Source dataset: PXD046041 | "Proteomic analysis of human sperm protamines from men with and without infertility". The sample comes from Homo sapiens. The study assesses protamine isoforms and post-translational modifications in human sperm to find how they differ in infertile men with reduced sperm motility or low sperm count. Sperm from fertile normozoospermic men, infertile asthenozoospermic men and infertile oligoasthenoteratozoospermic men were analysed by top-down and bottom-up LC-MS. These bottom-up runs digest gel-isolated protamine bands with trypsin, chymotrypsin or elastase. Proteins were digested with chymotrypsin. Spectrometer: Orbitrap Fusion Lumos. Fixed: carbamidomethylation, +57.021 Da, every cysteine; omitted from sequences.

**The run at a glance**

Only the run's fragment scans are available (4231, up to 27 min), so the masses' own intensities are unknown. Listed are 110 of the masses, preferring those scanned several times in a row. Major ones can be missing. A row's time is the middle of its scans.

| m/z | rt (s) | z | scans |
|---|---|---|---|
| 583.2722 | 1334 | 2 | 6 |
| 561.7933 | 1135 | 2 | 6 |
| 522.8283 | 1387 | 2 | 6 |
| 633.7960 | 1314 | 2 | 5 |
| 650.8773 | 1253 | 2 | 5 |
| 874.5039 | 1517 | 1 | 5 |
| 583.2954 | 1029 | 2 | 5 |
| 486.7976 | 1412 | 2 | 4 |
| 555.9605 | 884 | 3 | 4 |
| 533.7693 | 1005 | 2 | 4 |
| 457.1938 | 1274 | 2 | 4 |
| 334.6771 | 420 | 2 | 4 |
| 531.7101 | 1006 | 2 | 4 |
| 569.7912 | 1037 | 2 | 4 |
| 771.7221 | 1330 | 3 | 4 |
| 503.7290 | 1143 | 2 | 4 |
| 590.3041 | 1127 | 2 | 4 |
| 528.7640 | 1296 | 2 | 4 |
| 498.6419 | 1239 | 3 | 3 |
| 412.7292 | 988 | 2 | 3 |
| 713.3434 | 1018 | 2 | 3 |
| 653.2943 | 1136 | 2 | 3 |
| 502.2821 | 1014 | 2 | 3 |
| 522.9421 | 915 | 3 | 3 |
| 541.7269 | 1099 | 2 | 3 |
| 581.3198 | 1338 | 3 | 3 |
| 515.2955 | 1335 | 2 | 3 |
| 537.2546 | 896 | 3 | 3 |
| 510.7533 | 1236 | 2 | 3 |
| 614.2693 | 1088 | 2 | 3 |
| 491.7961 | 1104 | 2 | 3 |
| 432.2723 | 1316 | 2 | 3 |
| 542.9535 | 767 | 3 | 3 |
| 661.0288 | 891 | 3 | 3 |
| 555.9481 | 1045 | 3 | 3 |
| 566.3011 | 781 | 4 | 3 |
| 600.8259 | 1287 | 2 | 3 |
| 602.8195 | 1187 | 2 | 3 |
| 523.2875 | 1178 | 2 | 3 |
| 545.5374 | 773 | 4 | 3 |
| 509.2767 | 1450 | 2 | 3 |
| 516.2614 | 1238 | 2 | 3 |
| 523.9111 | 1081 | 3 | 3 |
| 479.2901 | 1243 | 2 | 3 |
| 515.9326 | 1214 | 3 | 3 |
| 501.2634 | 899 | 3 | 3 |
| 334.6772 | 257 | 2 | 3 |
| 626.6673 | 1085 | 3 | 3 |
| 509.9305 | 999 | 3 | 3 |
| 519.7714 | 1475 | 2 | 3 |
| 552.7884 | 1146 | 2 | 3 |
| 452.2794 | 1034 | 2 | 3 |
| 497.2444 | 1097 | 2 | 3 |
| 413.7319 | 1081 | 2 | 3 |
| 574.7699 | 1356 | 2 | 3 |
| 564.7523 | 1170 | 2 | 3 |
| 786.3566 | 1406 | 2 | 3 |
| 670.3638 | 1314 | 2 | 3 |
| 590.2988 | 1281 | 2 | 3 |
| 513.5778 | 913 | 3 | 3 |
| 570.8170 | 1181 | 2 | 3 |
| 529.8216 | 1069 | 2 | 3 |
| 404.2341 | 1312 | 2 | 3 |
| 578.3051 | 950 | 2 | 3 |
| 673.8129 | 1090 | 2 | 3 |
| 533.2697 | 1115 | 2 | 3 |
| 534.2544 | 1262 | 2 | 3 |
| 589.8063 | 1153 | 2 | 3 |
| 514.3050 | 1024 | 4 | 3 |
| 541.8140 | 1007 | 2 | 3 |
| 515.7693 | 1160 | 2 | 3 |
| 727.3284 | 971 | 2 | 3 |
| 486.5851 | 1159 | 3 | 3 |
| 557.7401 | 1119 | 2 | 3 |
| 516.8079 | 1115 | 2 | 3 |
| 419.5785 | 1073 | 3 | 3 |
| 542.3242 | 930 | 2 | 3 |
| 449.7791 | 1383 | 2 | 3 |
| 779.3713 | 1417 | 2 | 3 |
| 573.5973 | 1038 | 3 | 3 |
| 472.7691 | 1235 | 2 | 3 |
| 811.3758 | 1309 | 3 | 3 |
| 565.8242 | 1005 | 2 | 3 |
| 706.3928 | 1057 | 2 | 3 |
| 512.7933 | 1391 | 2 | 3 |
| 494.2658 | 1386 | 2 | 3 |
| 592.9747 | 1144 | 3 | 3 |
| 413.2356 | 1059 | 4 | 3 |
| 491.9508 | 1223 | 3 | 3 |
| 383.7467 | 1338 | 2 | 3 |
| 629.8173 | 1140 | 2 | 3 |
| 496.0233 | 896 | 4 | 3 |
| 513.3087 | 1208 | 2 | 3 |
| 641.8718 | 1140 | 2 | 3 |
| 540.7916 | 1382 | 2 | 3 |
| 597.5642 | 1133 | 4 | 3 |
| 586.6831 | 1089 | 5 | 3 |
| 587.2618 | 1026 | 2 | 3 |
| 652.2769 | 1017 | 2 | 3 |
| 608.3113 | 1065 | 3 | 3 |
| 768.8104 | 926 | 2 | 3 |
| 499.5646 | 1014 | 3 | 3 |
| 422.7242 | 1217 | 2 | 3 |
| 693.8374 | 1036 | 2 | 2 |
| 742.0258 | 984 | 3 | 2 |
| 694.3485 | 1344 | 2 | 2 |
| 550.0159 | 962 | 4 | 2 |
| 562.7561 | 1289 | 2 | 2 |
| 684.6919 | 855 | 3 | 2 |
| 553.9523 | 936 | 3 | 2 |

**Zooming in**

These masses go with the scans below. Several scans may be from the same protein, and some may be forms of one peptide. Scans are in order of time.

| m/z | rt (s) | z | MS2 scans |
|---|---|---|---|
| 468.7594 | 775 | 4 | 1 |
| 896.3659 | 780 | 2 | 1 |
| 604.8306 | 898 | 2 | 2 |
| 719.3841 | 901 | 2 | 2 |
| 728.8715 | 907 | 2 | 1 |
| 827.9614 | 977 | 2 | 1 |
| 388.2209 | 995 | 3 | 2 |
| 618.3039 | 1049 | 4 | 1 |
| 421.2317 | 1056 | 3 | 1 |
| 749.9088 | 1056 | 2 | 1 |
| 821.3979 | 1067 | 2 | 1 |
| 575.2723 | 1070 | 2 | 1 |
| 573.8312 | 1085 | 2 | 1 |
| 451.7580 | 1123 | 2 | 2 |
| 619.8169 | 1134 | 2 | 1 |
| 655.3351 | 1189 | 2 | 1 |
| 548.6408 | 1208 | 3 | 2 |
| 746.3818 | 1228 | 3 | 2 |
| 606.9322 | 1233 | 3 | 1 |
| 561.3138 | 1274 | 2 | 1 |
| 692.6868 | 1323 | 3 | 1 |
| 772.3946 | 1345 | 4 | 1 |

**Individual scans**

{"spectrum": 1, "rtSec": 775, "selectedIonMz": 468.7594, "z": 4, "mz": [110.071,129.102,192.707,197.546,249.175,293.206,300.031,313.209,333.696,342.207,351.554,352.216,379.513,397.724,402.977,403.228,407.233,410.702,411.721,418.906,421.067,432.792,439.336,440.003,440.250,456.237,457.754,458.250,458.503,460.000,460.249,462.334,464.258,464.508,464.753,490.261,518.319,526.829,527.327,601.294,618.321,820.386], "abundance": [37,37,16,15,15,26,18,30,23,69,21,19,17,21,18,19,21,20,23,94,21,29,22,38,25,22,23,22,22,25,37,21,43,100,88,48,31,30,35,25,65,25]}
Sequence: RRRVDQLKSDQSRLD
Confidence in the match: 0.90
From: Keratin, type II cytoskeletal 1 (KRT1, P04264) (or a close relative), a common contaminant
Explained peaks:
403.228,y3 +RLD
490.261,y4 +S
618.321,y5 +Q
820.386,y7 +SD
313.209,b2 +RR
342.207,b5^2+ +RVD
526.829,b8^2+ +QLK
351.554,b8^3+
418.906,b10^3+ +SD
601.294,y5-17
333.696,b5-17^2+
397.724,b6-17^2+
518.319,b8-17^2+
464.258,precursor-18^4+
464.508,precursor-17^4+
527.327,b8^2+ iso1

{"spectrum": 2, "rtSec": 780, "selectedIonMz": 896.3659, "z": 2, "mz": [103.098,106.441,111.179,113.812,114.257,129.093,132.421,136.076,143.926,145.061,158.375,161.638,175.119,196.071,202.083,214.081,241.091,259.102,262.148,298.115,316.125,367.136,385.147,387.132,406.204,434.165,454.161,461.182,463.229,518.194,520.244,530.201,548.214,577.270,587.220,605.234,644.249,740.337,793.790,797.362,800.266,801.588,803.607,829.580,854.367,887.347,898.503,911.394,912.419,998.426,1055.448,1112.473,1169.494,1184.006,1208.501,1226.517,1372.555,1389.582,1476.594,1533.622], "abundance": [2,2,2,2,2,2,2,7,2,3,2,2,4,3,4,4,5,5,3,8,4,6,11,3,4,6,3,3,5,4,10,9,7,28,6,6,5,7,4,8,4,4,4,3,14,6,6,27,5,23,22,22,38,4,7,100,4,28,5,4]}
Sequence: GGSGGSYGGGGSGGGYGGGSGSR
Confidence in the match: 0.90
From: Keratin, type I cytoskeletal 9 (KRT9, P35527) (or a close relative), a common contaminant
Explained peaks:
175.119,y1 +R
262.148,y2 +S
406.204,y4 +SG
463.229,y5 +G
520.244,y6 +G
577.270,y7 +G
740.337,y8 +Y
797.362,y9 +G
854.367,y10 +G
911.394,y11 +G
998.426,y12 +S
1055.448,y13 +G
1112.473,y14 +G
1169.494,y15 +G
1226.517,y16 +G
1389.582,y17 +Y
1476.594,y18 +S
1533.622,y19 +G
202.083,b3 +GGS
259.102,b4 +G
316.125,b5 +G
1208.501,y16-18
1372.555,y17-17
241.091,b4-18
298.115,b5-18
385.147,b6-18
548.214,b7-18
605.234,b8-18
887.347,precursor-18^2+
145.061,int(GS)
136.076,imm(Y)

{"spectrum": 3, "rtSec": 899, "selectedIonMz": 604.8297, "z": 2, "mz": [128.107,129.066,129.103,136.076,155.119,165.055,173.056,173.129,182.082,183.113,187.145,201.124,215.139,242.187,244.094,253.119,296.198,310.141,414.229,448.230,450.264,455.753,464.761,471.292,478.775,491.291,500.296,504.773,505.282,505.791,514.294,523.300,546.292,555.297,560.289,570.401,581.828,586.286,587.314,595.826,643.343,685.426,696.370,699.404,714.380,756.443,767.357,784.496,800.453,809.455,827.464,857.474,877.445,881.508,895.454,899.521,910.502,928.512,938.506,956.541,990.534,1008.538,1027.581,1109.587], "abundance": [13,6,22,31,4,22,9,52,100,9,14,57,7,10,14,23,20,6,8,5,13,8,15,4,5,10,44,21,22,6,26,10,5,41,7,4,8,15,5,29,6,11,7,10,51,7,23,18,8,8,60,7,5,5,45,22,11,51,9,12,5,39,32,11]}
Sequence: VTIKKDVDGAY
Confidence in the match: 0.99
From: Keratin, type II cytoskeletal 1 (KRT1, P04264) (or a close relative), a common contaminant
Explained peaks:
182.082,y1 +Y
253.119,y2 +A
310.141,y3 +G
767.357,y7
895.454,y8 +K
448.230,y8^2+
1008.538,y9 +I
504.773,y9^2+
1109.587,y10 +T
555.297,y10^2+
201.124,b2 +VT
570.401,b5 +IKK
685.426,b6 +D
784.496,b7 +V
899.521,b8 +D
450.264,b8^2+
956.541,b9 +G
478.775,b9^2+
1027.581,b10 +A
514.294,b10^2+
877.445,y8-18
990.534,y9-18
546.292,y10-18^2+
183.113,b2-18
296.198,b3-18
881.508,b8-18
173.129,a2
595.826,precursor-18^2+
129.066,int(GA)
173.056,int(DG)
187.145,int(TI-28)
215.139,int(TI)
242.187,int(IK)
244.094,int(DGA)
471.292,int(KKDV)
136.076,imm(Y)

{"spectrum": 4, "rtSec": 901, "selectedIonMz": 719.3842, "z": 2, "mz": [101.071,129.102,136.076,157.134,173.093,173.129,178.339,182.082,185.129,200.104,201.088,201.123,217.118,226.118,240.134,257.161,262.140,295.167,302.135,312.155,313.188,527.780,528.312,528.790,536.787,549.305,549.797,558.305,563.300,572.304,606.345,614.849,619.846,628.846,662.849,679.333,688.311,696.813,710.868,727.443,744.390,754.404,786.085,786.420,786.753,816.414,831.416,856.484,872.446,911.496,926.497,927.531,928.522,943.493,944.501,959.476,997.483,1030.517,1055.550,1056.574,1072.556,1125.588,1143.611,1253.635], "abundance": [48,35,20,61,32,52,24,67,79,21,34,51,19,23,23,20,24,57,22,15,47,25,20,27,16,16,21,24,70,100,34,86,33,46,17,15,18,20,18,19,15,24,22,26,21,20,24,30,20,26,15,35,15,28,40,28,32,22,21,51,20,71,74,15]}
Sequence: IAQKSKAEAESLY
Confidence in the match: 0.99
From: Keratin, type II cytoskeletal 1 (KRT1, P04264) (or a close relative), a common contaminant
Explained peaks:
182.082,y1 +Y
295.167,y2 +L
997.483,y9
1125.588,y10 +K
563.300,y10^2+
1253.635,y11 +Q
662.849,y12^2+ +A
185.129,b2 +IA
313.188,b3 +Q
528.312,b5 +KS
727.443,b7 +KA
856.484,b8 +E
927.531,b9 +A
1056.574,b10 +E
528.790,b10^2+
1143.611,b11 +S
572.304,b11^2+
628.846,b12^2+ +L
619.846,b12-18^2+
157.134,a2
710.868,precursor-17^2+
173.093,int(AE-28)
173.129,int(SL-28)
200.104,int(AQ)
201.088,int(AE)
201.123,int(SL)
257.161,int(QK)
101.071,imm(Q)
136.076,imm(Y)

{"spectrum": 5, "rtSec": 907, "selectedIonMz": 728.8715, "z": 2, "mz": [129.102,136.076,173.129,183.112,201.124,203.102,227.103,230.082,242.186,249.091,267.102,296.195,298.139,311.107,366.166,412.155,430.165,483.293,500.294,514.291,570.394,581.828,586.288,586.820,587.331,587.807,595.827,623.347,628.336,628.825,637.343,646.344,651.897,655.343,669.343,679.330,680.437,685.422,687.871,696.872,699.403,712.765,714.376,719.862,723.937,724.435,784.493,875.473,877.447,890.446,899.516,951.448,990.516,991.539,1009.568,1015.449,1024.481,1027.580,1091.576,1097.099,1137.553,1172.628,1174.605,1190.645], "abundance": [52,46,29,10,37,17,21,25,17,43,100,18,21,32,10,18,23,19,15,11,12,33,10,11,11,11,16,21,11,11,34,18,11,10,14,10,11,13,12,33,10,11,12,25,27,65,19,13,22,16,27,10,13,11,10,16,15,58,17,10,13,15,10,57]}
Compared with scan 3, this peptide measures about 248.08 Da heavier. Recurring here: scan 3's b2, b5, b6, b7, b8, b10 and b10^2+. Shifted by that mass, divided by the ion's charge: that scan's y1 to 430.165 (y3 here), y7 to 1015.449 (y9 here), y9^2+ to 628.825 (y11^2+ here), y10^2+ to 679.330 (y12^2+ here).
Sequence: VTIKKDVDGAYM(ox)T
Confidence in the match: 0.99
From: Keratin, type II cytoskeletal 1 (KRT1, P04264) (or a close relative), a common contaminant
Explained peaks:
267.102,y2 +M(ox)T
430.165,y3 +Y
1015.449,y9
628.825,y11^2+ +IK
679.330,y12^2+ +T
201.124,b2 +VT
570.394,b5 +IKK
685.422,b6 +D
784.493,b7 +V
899.516,b8 +D
1027.580,b10 +GA
514.291,b10^2+
1190.645,b11 +Y
595.827,b11^2+
669.343,b12^2+ +M(ox)
203.102,y2-64
249.091,y2-18
366.166,y3-64
412.155,y3-18
951.448,y9-64
183.112,b2-18
296.195,b3-18
1009.568,b10-18
1172.628,b11-18
586.820,b11-18^2+
173.129,a2
696.872,precursor-64^2+
719.862,precursor-18^2+
242.186,int(IK)
311.107,int(YM(ox))
136.076,imm(Y)

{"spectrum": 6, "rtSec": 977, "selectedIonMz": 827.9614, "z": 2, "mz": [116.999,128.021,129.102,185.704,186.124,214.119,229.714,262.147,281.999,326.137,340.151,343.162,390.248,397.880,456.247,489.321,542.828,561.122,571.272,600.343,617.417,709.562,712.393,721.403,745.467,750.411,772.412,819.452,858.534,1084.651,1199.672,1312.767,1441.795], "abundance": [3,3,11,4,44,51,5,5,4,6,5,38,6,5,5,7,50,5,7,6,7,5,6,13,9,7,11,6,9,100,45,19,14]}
Sequence: NVEIDPEIQKVKSR
Confidence in the match: 0.99
From: Keratin, type II cytoskeletal 1 (KRT1, P04264) (or a close relative), a common contaminant
Explained peaks:
262.147,y2 +SR
390.248,y3 +K
489.321,y4 +V
617.417,y5 +K
745.467,y6 +Q
1084.651,y9 +PEI
542.828,y9^2+
1199.672,y10 +D
600.343,y10^2+
1312.767,y11 +I
1441.795,y12 +E
721.403,y12^2+
214.119,b2 +NV
343.162,b3 +E
456.247,b4 +I
571.272,b5 +D
712.393,y12-18^2+
326.137,b3-17
186.124,a2
819.452,precursor-17^2+

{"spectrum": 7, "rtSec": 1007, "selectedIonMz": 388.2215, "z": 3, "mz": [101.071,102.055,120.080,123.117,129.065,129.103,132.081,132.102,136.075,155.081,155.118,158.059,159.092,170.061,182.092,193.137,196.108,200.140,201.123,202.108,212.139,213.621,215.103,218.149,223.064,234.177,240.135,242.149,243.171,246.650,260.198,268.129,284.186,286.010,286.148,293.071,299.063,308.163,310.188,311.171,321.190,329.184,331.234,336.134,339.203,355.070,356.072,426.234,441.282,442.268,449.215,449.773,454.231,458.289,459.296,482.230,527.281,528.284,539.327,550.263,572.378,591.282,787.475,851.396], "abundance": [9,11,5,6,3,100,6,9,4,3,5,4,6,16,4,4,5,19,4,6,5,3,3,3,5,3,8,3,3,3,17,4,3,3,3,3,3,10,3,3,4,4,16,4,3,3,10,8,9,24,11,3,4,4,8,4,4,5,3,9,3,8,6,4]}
Sequence: M(ox)TKVDLQAKL
Confidence in the match: 0.99
From: Keratin, type II cytoskeletal 1 (KRT1, P04264) (or a close relative), a common contaminant
Explained peaks:
132.102,y1 +L
260.198,y2 +K
331.234,y3 +A
459.296,y4 +Q
572.378,y5 +L
591.282,b5
243.171,y2-17
441.282,y4-18
442.268,y4-17
527.281,b5-64
101.071,imm(Q)

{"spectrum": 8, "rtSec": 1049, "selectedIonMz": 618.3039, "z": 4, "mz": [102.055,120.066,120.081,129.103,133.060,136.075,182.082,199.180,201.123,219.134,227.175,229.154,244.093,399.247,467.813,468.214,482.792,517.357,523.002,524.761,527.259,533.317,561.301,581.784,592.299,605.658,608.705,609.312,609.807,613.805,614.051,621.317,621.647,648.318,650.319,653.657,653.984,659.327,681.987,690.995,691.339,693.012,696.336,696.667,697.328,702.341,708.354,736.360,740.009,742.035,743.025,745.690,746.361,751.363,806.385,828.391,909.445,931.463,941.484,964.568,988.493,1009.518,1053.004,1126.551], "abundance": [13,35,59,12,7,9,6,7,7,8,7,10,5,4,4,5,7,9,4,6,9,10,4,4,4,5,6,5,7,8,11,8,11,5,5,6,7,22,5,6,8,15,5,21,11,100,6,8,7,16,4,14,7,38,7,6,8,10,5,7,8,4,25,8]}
Sequence: RNKYEDEINKRTNAENEFVT
Confidence in the match: 0.99
From: Keratin, type II cytoskeletal 1 (KRT1, P04264) (or a close relative), a common contaminant
Explained peaks:
120.066,y1 +T
219.134,y2 +V
399.247,b3 +RNK
691.339,b5 +YE
806.385,b6 +D
468.214,b7^2+ +E
524.761,b8^2+ +I
581.784,b9^2+ +N
931.463,b15^2+
621.317,b15^3+
988.493,b16^2+ +N
659.327,b16^3+
1053.004,b17^2+ +E
702.341,b17^3+
1126.551,b18^2+ +F
751.363,b18^3+
102.055,y1-18
201.123,y2-18
613.805,precursor-18^4+
614.051,precursor-17^4+
244.093,int(EN)
120.081,imm(F)
136.075,imm(Y)
621.647,b15^3+ iso1

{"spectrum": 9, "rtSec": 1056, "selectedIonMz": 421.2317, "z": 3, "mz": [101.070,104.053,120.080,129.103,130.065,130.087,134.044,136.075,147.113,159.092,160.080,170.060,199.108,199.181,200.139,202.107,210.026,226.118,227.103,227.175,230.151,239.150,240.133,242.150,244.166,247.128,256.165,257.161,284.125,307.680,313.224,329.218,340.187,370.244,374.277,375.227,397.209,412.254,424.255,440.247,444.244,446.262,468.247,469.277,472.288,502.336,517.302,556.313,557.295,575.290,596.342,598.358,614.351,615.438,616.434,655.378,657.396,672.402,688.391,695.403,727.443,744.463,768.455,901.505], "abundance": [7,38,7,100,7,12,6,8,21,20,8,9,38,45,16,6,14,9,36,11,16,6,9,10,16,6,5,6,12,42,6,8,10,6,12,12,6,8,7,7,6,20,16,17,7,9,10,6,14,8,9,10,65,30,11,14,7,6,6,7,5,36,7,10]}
Sequence: MTKVDLQAKLD
Confidence in the match: 0.90
From: Keratin, type II cytoskeletal 1 (KRT1, P04264) (or a close relative), a common contaminant
Explained peaks:
134.044,y1 +D
247.128,y2 +L
375.227,y3 +K
446.262,y4 +A
901.505,y8
575.290,b5
444.244,b8^2+ +LQA
556.313,y5-18
557.295,y5-17
101.070,imm(Q)
104.053,imm(M)

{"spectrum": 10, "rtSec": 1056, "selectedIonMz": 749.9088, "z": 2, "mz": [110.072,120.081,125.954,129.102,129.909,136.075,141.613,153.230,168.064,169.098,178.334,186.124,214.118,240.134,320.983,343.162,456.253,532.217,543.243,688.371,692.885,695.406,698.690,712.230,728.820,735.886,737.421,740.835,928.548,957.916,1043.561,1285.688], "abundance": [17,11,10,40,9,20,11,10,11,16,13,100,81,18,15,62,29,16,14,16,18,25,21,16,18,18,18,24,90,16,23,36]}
Relative to scan 6, this peptide measures about 156.11 Da lighter. Recurring here: scan 6's b2, b3 and b4. Moved by the same mass: that scan's y9 to 928.548 (y8 here), y10 to 1043.561 (y9 here), y12 to 1285.688 (y11 here).
Sequence: NVEIDPEIQKVKS
Confidence in the match: 0.90
From: Keratin, type II cytoskeletal 1 (KRT1, P04264) (or a close relative), a common contaminant
Explained peaks:
928.548,y8
1043.561,y9 +D
1285.688,y11 +EI
692.885,y12^2+ +V
214.118,b2 +NV
343.162,b3 +E
456.253,b4 +I
688.371,b12-18^2+
186.124,a2
695.406,int(PEIQKV)

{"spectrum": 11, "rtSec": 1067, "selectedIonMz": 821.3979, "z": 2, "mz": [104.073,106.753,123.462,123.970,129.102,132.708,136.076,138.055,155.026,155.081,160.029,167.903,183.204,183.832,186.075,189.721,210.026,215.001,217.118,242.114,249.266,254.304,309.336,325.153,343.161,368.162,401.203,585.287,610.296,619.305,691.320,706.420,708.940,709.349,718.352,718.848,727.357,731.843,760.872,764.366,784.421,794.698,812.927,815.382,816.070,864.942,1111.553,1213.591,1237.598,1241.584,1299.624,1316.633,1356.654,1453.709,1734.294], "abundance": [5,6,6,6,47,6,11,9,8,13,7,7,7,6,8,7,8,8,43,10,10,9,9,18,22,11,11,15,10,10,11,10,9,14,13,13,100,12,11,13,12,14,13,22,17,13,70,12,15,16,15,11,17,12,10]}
Sequence: STPGSTPSRWPSPSPT
Confidence in the match: 0.90
From: Protein MENT (MENT, Q9BUN1)
Explained peaks:
217.118,y2 +PT
401.203,y4 +PS
585.287,y6 +PS
1111.553,y10
1299.624,y12 +ST
1356.654,y13 +G
1453.709,y14 +P
727.357,y14^2+
343.161,b4
1241.584,b12
718.352,y14-18^2+
718.848,y14-17^2+
325.153,b4-18
1213.591,a12
155.081,int(PG)
242.114,int(PGS)

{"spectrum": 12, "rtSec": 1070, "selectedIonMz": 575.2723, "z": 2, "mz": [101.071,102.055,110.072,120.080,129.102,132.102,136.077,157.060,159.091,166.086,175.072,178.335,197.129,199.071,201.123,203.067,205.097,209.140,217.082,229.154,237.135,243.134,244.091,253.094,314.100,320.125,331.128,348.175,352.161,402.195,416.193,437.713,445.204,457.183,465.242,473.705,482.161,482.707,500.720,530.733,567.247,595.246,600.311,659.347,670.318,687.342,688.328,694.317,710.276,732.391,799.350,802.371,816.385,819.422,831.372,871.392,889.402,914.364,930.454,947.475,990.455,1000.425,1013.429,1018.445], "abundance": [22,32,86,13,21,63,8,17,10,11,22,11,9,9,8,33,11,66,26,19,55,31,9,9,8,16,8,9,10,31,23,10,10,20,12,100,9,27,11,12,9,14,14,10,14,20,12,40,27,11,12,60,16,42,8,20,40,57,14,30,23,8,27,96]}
Sequence: SDQSRLDSEL
Confidence in the match: 0.99
From: Keratin, type II cytoskeletal 1 (KRT1, P04264) (or a close relative), a common contaminant
Explained peaks:
132.102,y1 +L
348.175,y3 +SE
732.391,y6 +RLD
819.422,y7 +S
947.475,y8 +Q
203.067,b2 +SD
331.128,b3 +Q
687.342,b6 +SRL
802.371,b7 +D
889.402,b8 +S
445.204,b8^2+
1018.445,b9 +E
243.134,y2-18
930.454,y8-17
465.242,y8-18^2+
314.100,b3-17
670.318,b6-17
871.392,b8-18
1000.425,b9-18
500.720,b9-18^2+
175.072,a2
659.347,a6
990.455,a9
101.071,imm(Q)
102.055,imm(E)

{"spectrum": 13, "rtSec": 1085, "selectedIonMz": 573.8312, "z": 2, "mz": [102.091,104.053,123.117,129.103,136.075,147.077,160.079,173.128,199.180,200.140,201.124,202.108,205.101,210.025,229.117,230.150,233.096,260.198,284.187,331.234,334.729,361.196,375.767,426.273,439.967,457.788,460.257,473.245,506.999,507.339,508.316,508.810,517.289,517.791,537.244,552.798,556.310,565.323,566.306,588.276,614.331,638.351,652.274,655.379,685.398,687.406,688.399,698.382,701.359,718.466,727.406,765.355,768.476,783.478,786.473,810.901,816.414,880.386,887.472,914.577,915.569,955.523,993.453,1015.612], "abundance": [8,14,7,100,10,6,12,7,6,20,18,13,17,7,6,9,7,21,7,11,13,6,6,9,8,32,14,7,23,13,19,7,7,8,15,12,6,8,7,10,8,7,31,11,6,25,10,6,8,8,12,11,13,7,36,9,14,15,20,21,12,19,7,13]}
Compared with scan 9, the neutral mass is about 115.03 Da lighter. Shifted by that mass: scan 9's b5 to 460.257 (b4 here), y3 to 260.198 (y2 here), y4 to 331.234 (y3 here), y8 to 786.473 (y7 here).
Sequence: MTKVDLQAKL
Confidence in the match: 0.99
From: Keratin, type II cytoskeletal 1 (KRT1, P04264) (or a close relative), a common contaminant
Explained peaks:
260.198,y2 +KL
331.234,y3 +A
687.406,y6 +DLQ
786.473,y7 +V
914.577,y8 +K
457.788,y8^2+
1015.612,y9 +T
508.316,y9^2+
233.096,b2 +MT
361.196,b3 +K
460.257,b4 +V
816.414,b7 +DLQ
887.472,b8 +A
768.476,y7-18
205.101,a2
565.323,precursor-17^2+
104.053,imm(M)

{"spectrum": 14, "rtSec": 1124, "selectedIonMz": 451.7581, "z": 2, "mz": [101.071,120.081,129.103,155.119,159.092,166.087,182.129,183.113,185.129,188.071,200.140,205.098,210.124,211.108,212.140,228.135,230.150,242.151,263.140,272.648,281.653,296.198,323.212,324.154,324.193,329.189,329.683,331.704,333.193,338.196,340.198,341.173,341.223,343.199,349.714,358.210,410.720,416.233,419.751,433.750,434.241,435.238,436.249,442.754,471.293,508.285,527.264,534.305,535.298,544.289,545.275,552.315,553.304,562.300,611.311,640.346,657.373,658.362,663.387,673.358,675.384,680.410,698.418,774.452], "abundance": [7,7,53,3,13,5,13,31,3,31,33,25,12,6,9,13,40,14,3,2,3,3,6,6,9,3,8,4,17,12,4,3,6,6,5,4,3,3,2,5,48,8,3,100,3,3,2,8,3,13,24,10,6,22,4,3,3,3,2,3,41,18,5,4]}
Sequence: QVLQTKW
Confidence in the match: 0.99
From: Keratin, type II cytoskeletal 1 (KRT1, P04264) (or a close relative), a common contaminant
Explained peaks:
205.098,y1 +W
333.193,y2 +K
434.241,y3 +T
562.300,y4 +Q
281.653,y4^2+
675.384,y5 +L
338.196,y5^2+
774.452,y6 +V
228.135,b2 +QV
341.223,b3 +L
698.418,b6 +QTK
349.714,b6^2+
416.233,y3-18
544.289,y4-18
545.275,y4-17
272.648,y4-18^2+
657.373,y5-18
658.362,y5-17
329.189,y5-18^2+
329.683,y5-17^2+
210.124,b2-18
211.108,b2-17
323.212,b3-18
324.193,b3-17
552.315,b5-18
553.304,b5-17
680.410,b6-18
101.071,a1
200.140,a2
442.754,precursor-18^2+
212.140,int(TK-18)
230.150,int(TK)
242.151,int(LQ)
340.198,int(QTK-18)
343.199,int(LQT)
358.210,int(QTK)
471.293,int(LQTK)
159.092,imm(W)

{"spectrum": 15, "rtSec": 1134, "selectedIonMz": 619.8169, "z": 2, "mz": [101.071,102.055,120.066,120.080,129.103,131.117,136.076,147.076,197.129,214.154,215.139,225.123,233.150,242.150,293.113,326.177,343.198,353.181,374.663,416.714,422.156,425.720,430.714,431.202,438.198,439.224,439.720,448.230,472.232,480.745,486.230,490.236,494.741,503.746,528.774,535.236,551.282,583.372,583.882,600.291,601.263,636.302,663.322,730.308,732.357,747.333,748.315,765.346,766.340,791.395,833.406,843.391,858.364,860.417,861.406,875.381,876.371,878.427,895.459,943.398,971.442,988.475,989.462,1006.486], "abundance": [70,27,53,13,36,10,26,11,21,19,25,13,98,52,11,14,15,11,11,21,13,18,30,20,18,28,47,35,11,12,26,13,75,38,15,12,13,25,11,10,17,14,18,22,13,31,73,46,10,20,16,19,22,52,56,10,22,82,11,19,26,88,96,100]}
Sequence: QSKYEELQIT
Confidence in the match: 0.99
From: Keratin, type II cytoskeletal 1 (KRT1, P04264) (or a close relative), a common contaminant
Explained peaks:
120.066,y1 +T
233.150,y2 +I
636.302,b5
765.346,b6 +E
878.427,b7 +L
439.720,b7^2+
1006.486,b8 +Q
503.746,b8^2+
102.055,y1-18
215.139,y2-18
343.198,y3-18
490.236,b4-17
747.333,b6-18
748.315,b6-17
374.663,b6-17^2+
860.417,b7-18
861.406,b7-17
430.714,b7-18^2+
431.202,b7-17^2+
988.475,b8-18
989.462,b8-17
494.741,b8-18^2+
551.282,b9-18^2+
101.071,a1
214.154,int(LQ-28)
242.150,int(LQ)
293.113,int(YE)
422.156,int(YEE)
136.076,imm(Y)

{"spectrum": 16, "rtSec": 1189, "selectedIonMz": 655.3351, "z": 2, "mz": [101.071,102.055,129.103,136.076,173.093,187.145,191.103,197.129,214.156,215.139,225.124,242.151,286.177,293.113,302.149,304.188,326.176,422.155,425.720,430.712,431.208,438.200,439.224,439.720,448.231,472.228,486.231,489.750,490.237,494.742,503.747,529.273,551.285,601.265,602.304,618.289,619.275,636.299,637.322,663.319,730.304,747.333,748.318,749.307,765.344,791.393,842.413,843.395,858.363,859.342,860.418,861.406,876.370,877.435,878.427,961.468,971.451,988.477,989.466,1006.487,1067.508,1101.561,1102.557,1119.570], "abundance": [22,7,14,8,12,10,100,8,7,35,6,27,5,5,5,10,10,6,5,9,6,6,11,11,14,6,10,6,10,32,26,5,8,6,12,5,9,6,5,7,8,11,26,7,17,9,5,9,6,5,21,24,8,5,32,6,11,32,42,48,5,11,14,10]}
Compared with scan 15, the neutral mass is about 71.04 Da heavier. The peaks in common include that scan's b5, b6, b7, b7^2+, b8 and b8^2+. Moved by the same mass: that scan's y1 to 191.103 (y2 here), y2 to 304.188 (y3 here).
Sequence: QSKYEELQITA
Confidence in the match: 0.99
From: Keratin, type II cytoskeletal 1 (KRT1, P04264) (or a close relative), a common contaminant
Explained peaks:
191.103,y2 +TA
304.188,y3 +I
636.299,b5
765.344,b6 +E
878.427,b7 +L
439.720,b7^2+
1006.487,b8 +Q
503.747,b8^2+
1119.570,b9 +I
173.093,y2-18
286.177,y3-18
618.289,b5-18
619.275,b5-17
747.333,b6-18
748.318,b6-17
860.418,b7-18
861.406,b7-17
430.712,b7-18^2+
431.208,b7-17^2+
988.477,b8-18
989.466,b8-17
494.742,b8-18^2+
1101.561,b9-18
551.285,b9-18^2+
602.304,b10-17^2+
101.071,a1
187.145,int(IT-28)
197.129,int(IT-18)
214.156,int(LQ-28)
215.139,int(IT)
242.151,int(LQ)
293.113,int(YE)
422.155,int(YEE)
102.055,imm(E)
136.076,imm(Y)
1102.557,b9-18 iso1

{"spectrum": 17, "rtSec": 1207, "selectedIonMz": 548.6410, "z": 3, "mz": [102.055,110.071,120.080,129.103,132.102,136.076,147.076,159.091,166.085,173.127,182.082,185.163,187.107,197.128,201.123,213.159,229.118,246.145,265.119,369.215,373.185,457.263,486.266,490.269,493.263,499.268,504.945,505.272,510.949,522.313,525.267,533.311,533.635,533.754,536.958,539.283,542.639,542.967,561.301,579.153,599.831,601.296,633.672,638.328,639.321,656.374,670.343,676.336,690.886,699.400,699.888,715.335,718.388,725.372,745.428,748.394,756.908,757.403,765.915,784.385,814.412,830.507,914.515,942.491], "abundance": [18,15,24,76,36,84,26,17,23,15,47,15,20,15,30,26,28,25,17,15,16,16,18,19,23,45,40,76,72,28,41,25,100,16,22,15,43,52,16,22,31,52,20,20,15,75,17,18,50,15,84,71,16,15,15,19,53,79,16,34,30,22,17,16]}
Sequence: RSEIDNVKKQISNL
Confidence in the match: 0.99
From: Keratin, type II cytoskeletal 1 (KRT1, P04264) (or a close relative), a common contaminant
Explained peaks:
132.102,y1 +L
246.145,y2 +N
830.507,y7
522.313,y9^2+ +NV
373.185,b3 +RSE
486.266,b4 +I
601.296,b5 +D
715.335,b6 +N
814.412,b7 +V
942.491,b8 +K
599.831,b10^2+ +KQ
656.374,b11^2+ +I
699.888,b12^2+ +S
756.908,b13^2+ +N
229.118,y2-17
690.886,b12-18^2+
748.394,b13-17^2+
542.639,precursor-18^3+
542.967,precursor-17^3+
102.055,imm(E)
757.403,b13^2+ iso1

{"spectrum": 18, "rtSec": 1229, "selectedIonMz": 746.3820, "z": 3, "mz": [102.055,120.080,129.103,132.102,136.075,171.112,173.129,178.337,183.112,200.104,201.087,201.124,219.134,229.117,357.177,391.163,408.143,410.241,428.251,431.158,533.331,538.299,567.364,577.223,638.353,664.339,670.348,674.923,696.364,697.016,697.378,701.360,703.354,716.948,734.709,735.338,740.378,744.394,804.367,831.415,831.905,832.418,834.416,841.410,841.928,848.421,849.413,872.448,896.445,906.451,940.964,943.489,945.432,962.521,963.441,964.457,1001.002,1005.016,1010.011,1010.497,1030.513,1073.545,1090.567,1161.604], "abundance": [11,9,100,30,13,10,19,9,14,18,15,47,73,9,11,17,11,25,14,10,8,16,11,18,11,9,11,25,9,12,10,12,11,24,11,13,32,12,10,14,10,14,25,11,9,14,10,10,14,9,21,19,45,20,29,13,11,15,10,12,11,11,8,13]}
Sequence: EVKAQYEDIAQKSKAEAESL
Confidence in the match: 0.99
From: Keratin, type II cytoskeletal 1 (KRT1, P04264) (or a close relative), a common contaminant
Explained peaks:
132.102,y1 +L
219.134,y2 +S
834.416,y8
962.521,y9 +K
1090.567,y10 +Q
1161.604,y11 +A
841.410,y15^2+
940.964,y17^2+ +AQ
1005.016,y18^2+ +K
670.348,y18^3+
229.117,b2 +EV
428.251,b4 +KA
848.421,b7 +QYE
963.441,b8 +D
1010.011,b18^2+
1073.545,y10-17
832.418,y15-18^2+
896.445,y16-18^2+
410.241,b4-18
538.299,b5-18
701.360,b6-18
945.432,b8-18
1001.002,b18-18^2+
102.055,a1
201.124,a2
740.378,precursor-18^3+
200.104,int(AQ)
201.087,int(AE)
408.143,int(YED)
136.075,imm(Y)

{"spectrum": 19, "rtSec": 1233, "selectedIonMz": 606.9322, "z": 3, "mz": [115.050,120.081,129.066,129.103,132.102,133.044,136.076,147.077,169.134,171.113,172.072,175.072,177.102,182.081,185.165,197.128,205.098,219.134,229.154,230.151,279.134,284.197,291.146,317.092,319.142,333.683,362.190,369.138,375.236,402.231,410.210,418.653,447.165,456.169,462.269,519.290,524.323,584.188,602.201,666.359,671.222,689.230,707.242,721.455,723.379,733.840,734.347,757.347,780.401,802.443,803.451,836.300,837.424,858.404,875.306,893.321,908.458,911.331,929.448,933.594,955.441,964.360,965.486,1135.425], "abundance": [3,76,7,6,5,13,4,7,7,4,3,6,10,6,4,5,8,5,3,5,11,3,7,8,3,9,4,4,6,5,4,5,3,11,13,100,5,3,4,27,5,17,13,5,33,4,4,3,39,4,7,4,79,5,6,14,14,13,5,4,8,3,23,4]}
Sequence: SSCGGGGGSFGAGGGFGSRSL
Confidence in the match: 0.99
From: Keratin, type II cytoskeletal 1 (KRT1, P04264) (or a close relative), a common contaminant
Explained peaks:
132.102,y1 +L
219.134,y2 +S
375.236,y3 +R
462.269,y4 +S
519.290,y5 +G
666.359,y6 +F
333.683,y6^2+
723.379,y7 +G
362.190,y7^2+
780.401,y8 +G
837.424,y9 +G
908.458,y10 +A
965.486,y11 +G
175.072,b2 +SS
707.242,b9
911.331,b11 +FG
410.210,y9-18^2+
733.840,y18-18^2+
317.092,b3-18
602.201,b8-18
689.230,b9-18
836.300,b10-18
893.321,b11-18
964.360,b12-18
1135.425,b15-18
147.077,a2
115.050,int(GG)
129.066,int(GA)
172.072,int(GGG)
177.102,int(FG-28)
205.098,int(FG)
319.142,int(GGGF)
120.081,imm(F)
133.044,imm(C(cam))
734.347,y18-18^2+ iso1

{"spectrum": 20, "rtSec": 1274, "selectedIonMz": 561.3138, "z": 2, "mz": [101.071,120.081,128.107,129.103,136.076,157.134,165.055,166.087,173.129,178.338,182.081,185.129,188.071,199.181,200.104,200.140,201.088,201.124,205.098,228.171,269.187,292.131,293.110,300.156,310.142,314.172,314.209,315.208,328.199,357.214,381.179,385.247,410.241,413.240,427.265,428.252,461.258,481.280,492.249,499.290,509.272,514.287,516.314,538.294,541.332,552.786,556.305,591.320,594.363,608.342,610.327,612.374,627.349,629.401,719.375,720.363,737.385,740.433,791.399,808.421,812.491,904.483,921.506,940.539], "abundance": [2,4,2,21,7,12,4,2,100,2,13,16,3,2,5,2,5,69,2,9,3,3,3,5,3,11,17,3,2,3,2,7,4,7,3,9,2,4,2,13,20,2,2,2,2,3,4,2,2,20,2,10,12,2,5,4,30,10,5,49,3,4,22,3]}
Sequence: SIIAEVKAQY
Confidence in the match: 0.99
From: Keratin, type II cytoskeletal 1 (KRT1, P04264) (or a close relative), a common contaminant
Explained peaks:
182.081,y1 +Y
310.142,y2 +Q
381.179,y3 +A
509.272,y4 +K
608.342,y5 +V
737.385,y6 +E
808.421,y7 +A
921.506,y8 +I
461.258,y8^2+
201.124,b2 +SI
314.209,b3 +I
385.247,b4 +A
514.287,b5 +E
812.491,b8 +VKA
292.131,y2-18
492.249,y4-17
591.320,y5-17
719.375,y6-18
720.363,y6-17
791.399,y7-17
904.483,y8-17
173.129,a2
157.134,int(IA-28)
185.129,int(IA)
200.104,int(AQ)
200.140,int(KA)
201.088,int(AE)
228.171,int(VK)
300.156,int(AEV)
314.172,int(IAE)
328.199,int(KAQ)
357.214,int(EVK)
413.240,int(IAEV)
427.265,int(VKAQ)
428.252,int(AEVK)
101.071,imm(Q)
136.076,imm(Y)

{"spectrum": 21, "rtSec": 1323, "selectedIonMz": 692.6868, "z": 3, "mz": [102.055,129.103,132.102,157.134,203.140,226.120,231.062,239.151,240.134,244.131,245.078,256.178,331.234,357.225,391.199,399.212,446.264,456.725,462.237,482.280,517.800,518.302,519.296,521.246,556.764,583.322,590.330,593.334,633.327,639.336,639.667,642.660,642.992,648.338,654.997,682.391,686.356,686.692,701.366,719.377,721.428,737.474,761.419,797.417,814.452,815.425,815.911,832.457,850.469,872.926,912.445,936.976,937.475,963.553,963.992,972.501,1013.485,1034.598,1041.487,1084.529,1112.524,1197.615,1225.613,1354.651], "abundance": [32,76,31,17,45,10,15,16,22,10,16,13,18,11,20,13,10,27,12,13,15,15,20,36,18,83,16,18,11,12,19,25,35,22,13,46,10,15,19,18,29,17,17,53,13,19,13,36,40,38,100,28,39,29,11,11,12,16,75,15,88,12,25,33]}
Sequence: VRTPEVDDEALEKFDKAL via the M+1 peak
Confidence in the match: 0.90
From: Beta-lactoglobulin (LGB, P02754, Bos taurus), a common contaminant
Explained peaks:
132.102,y1 +L
203.140,y2 +A
331.234,y3 +K
446.264,y4 +D
593.334,y5 +F
721.428,y6 +K
850.469,y7 +E
963.553,y8 +L
482.280,y8^2+
1034.598,y9 +A
517.800,y9^2+
256.178,b2 +VR
357.225,b3 +T
583.322,b5 +PE
682.391,b6 +V
797.417,b7 +D
399.212,b7^2+
912.445,b8 +D
456.725,b8^2+
1041.487,b9 +E
521.246,b9^2+
1112.524,b10 +A
556.764,b10^2+
1225.613,b11 +L
1354.651,b12 +E
872.926,b15^2+ +KFD
936.976,b16^2+ +K
972.501,b17^2+ +A
832.457,y7-18
239.151,b2-17
1084.529,a10
1197.615,a11
686.356,precursor-18^3+
686.692,precursor-17^3+
231.062,int(DD)
244.131,int(DK)
245.078,int(DE)
391.199,int(KFD)
462.237,int(FDKA)
518.302,int(LEKF)
519.296,int(KFDK)
102.055,imm(E)
937.475,b16^2+ iso1

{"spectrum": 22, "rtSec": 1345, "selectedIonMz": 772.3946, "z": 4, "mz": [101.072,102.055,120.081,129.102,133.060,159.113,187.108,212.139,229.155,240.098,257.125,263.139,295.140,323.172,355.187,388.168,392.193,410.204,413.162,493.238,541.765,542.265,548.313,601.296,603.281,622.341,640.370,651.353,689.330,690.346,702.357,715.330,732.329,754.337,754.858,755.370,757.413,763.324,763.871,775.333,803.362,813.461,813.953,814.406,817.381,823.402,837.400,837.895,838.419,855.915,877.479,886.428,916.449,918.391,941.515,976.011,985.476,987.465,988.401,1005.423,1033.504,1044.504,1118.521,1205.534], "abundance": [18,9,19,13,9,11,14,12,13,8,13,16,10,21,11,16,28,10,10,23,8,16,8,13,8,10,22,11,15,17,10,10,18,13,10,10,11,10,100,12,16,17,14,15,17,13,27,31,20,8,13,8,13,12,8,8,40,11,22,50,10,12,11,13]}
Against scan 17, this peptide measures about 1442.65 Da heavier. The peaks in common include scan 17's b5, b6 and b7.
Sequence: RSEIDNVKKQISNLQQSISDAEQRGEN
Confidence in the match: 0.99
From: Keratin, type II cytoskeletal 1 (KRT1, P04264) (or a close relative), a common contaminant
Explained peaks:
133.060,y1 +N
603.281,y5
732.329,y6 +E
803.362,y7 +A
918.391,y8 +D
1005.423,y9 +S
1118.521,y10 +I
1205.534,y11 +S
601.296,b5
715.330,b6 +N
814.406,b7 +V
813.461,b14^2+
877.479,b15^2+ +Q
941.515,b16^2+ +Q
988.401,y9-17
976.011,b17-18^2+
101.072,imm(Q)
102.055,imm(E)

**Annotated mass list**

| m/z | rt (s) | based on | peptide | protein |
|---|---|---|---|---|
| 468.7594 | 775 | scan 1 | RRRVDQLKSDQSRLD | KRT1 (or a close relative), a contaminant |
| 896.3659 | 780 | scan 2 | GGSGGSYGGGGSGGGYGGGSGSR | KRT9 (or a close relative), a contaminant |
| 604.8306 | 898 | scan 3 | VTIKKDVDGAY | KRT1 (or a close relative), a contaminant |
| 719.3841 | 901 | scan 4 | IAQKSKAEAESLY | KRT1 (or a close relative), a contaminant |
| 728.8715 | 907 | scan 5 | VTIKKDVDGAYM(ox)T | KRT1 (or a close relative), a contaminant |
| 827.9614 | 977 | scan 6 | NVEIDPEIQKVKSR | KRT1 (or a close relative), a contaminant |
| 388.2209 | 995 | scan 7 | M(ox)TKVDLQAKL | KRT1 (or a close relative), a contaminant |
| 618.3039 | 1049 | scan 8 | RNKYEDEINKRTNAENEFVT | KRT1 (or a close relative), a contaminant |
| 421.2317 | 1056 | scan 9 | MTKVDLQAKLD | KRT1 (or a close relative), a contaminant |
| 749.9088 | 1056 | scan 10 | NVEIDPEIQKVKS | KRT1 (or a close relative), a contaminant |
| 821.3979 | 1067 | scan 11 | STPGSTPSRWPSPSPT | MENT |
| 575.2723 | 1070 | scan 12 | SDQSRLDSEL | KRT1 (or a close relative), a contaminant |
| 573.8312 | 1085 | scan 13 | MTKVDLQAKL | KRT1 (or a close relative), a contaminant |
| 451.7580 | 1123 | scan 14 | QVLQTKW | KRT1 (or a close relative), a contaminant |
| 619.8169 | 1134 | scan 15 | QSKYEELQIT | KRT1 (or a close relative), a contaminant |
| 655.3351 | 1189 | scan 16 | QSKYEELQITA | KRT1 (or a close relative), a contaminant |
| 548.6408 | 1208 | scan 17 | RSEIDNVKKQISNL | KRT1 (or a close relative), a contaminant |
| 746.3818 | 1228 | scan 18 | EVKAQYEDIAQKSKAEAESL | KRT1 (or a close relative), a contaminant |
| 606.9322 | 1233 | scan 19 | SSCGGGGGSFGAGGGFGSRSL | KRT1 (or a close relative), a contaminant |
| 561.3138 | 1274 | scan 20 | SIIAEVKAQY | KRT1 (or a close relative), a contaminant |
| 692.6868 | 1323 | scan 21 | VRTPEVDDEALEKFDKAL via the M+1 peak | LGB of Bos taurus, a contaminant |
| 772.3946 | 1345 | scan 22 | RSEIDNVKKQISNLQQSISDAEQRGEN | KRT1 (or a close relative), a contaminant |

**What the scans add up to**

- Scans 1, 3, 4, 5, 6, 7, 8, 9, 10, 12, 13, 14, 15, 16, 17, 18, 19, 20 and 22: 18 peptides of Keratin, type II cytoskeletal 1 (KRT1, P04264), a common contaminant. These scans cover residues 47-67, 166-179, 206-212, 239-256, 267-306, 349-384 and 409-435 of its 644 residues. 2 of the peptides could also come from a close relative.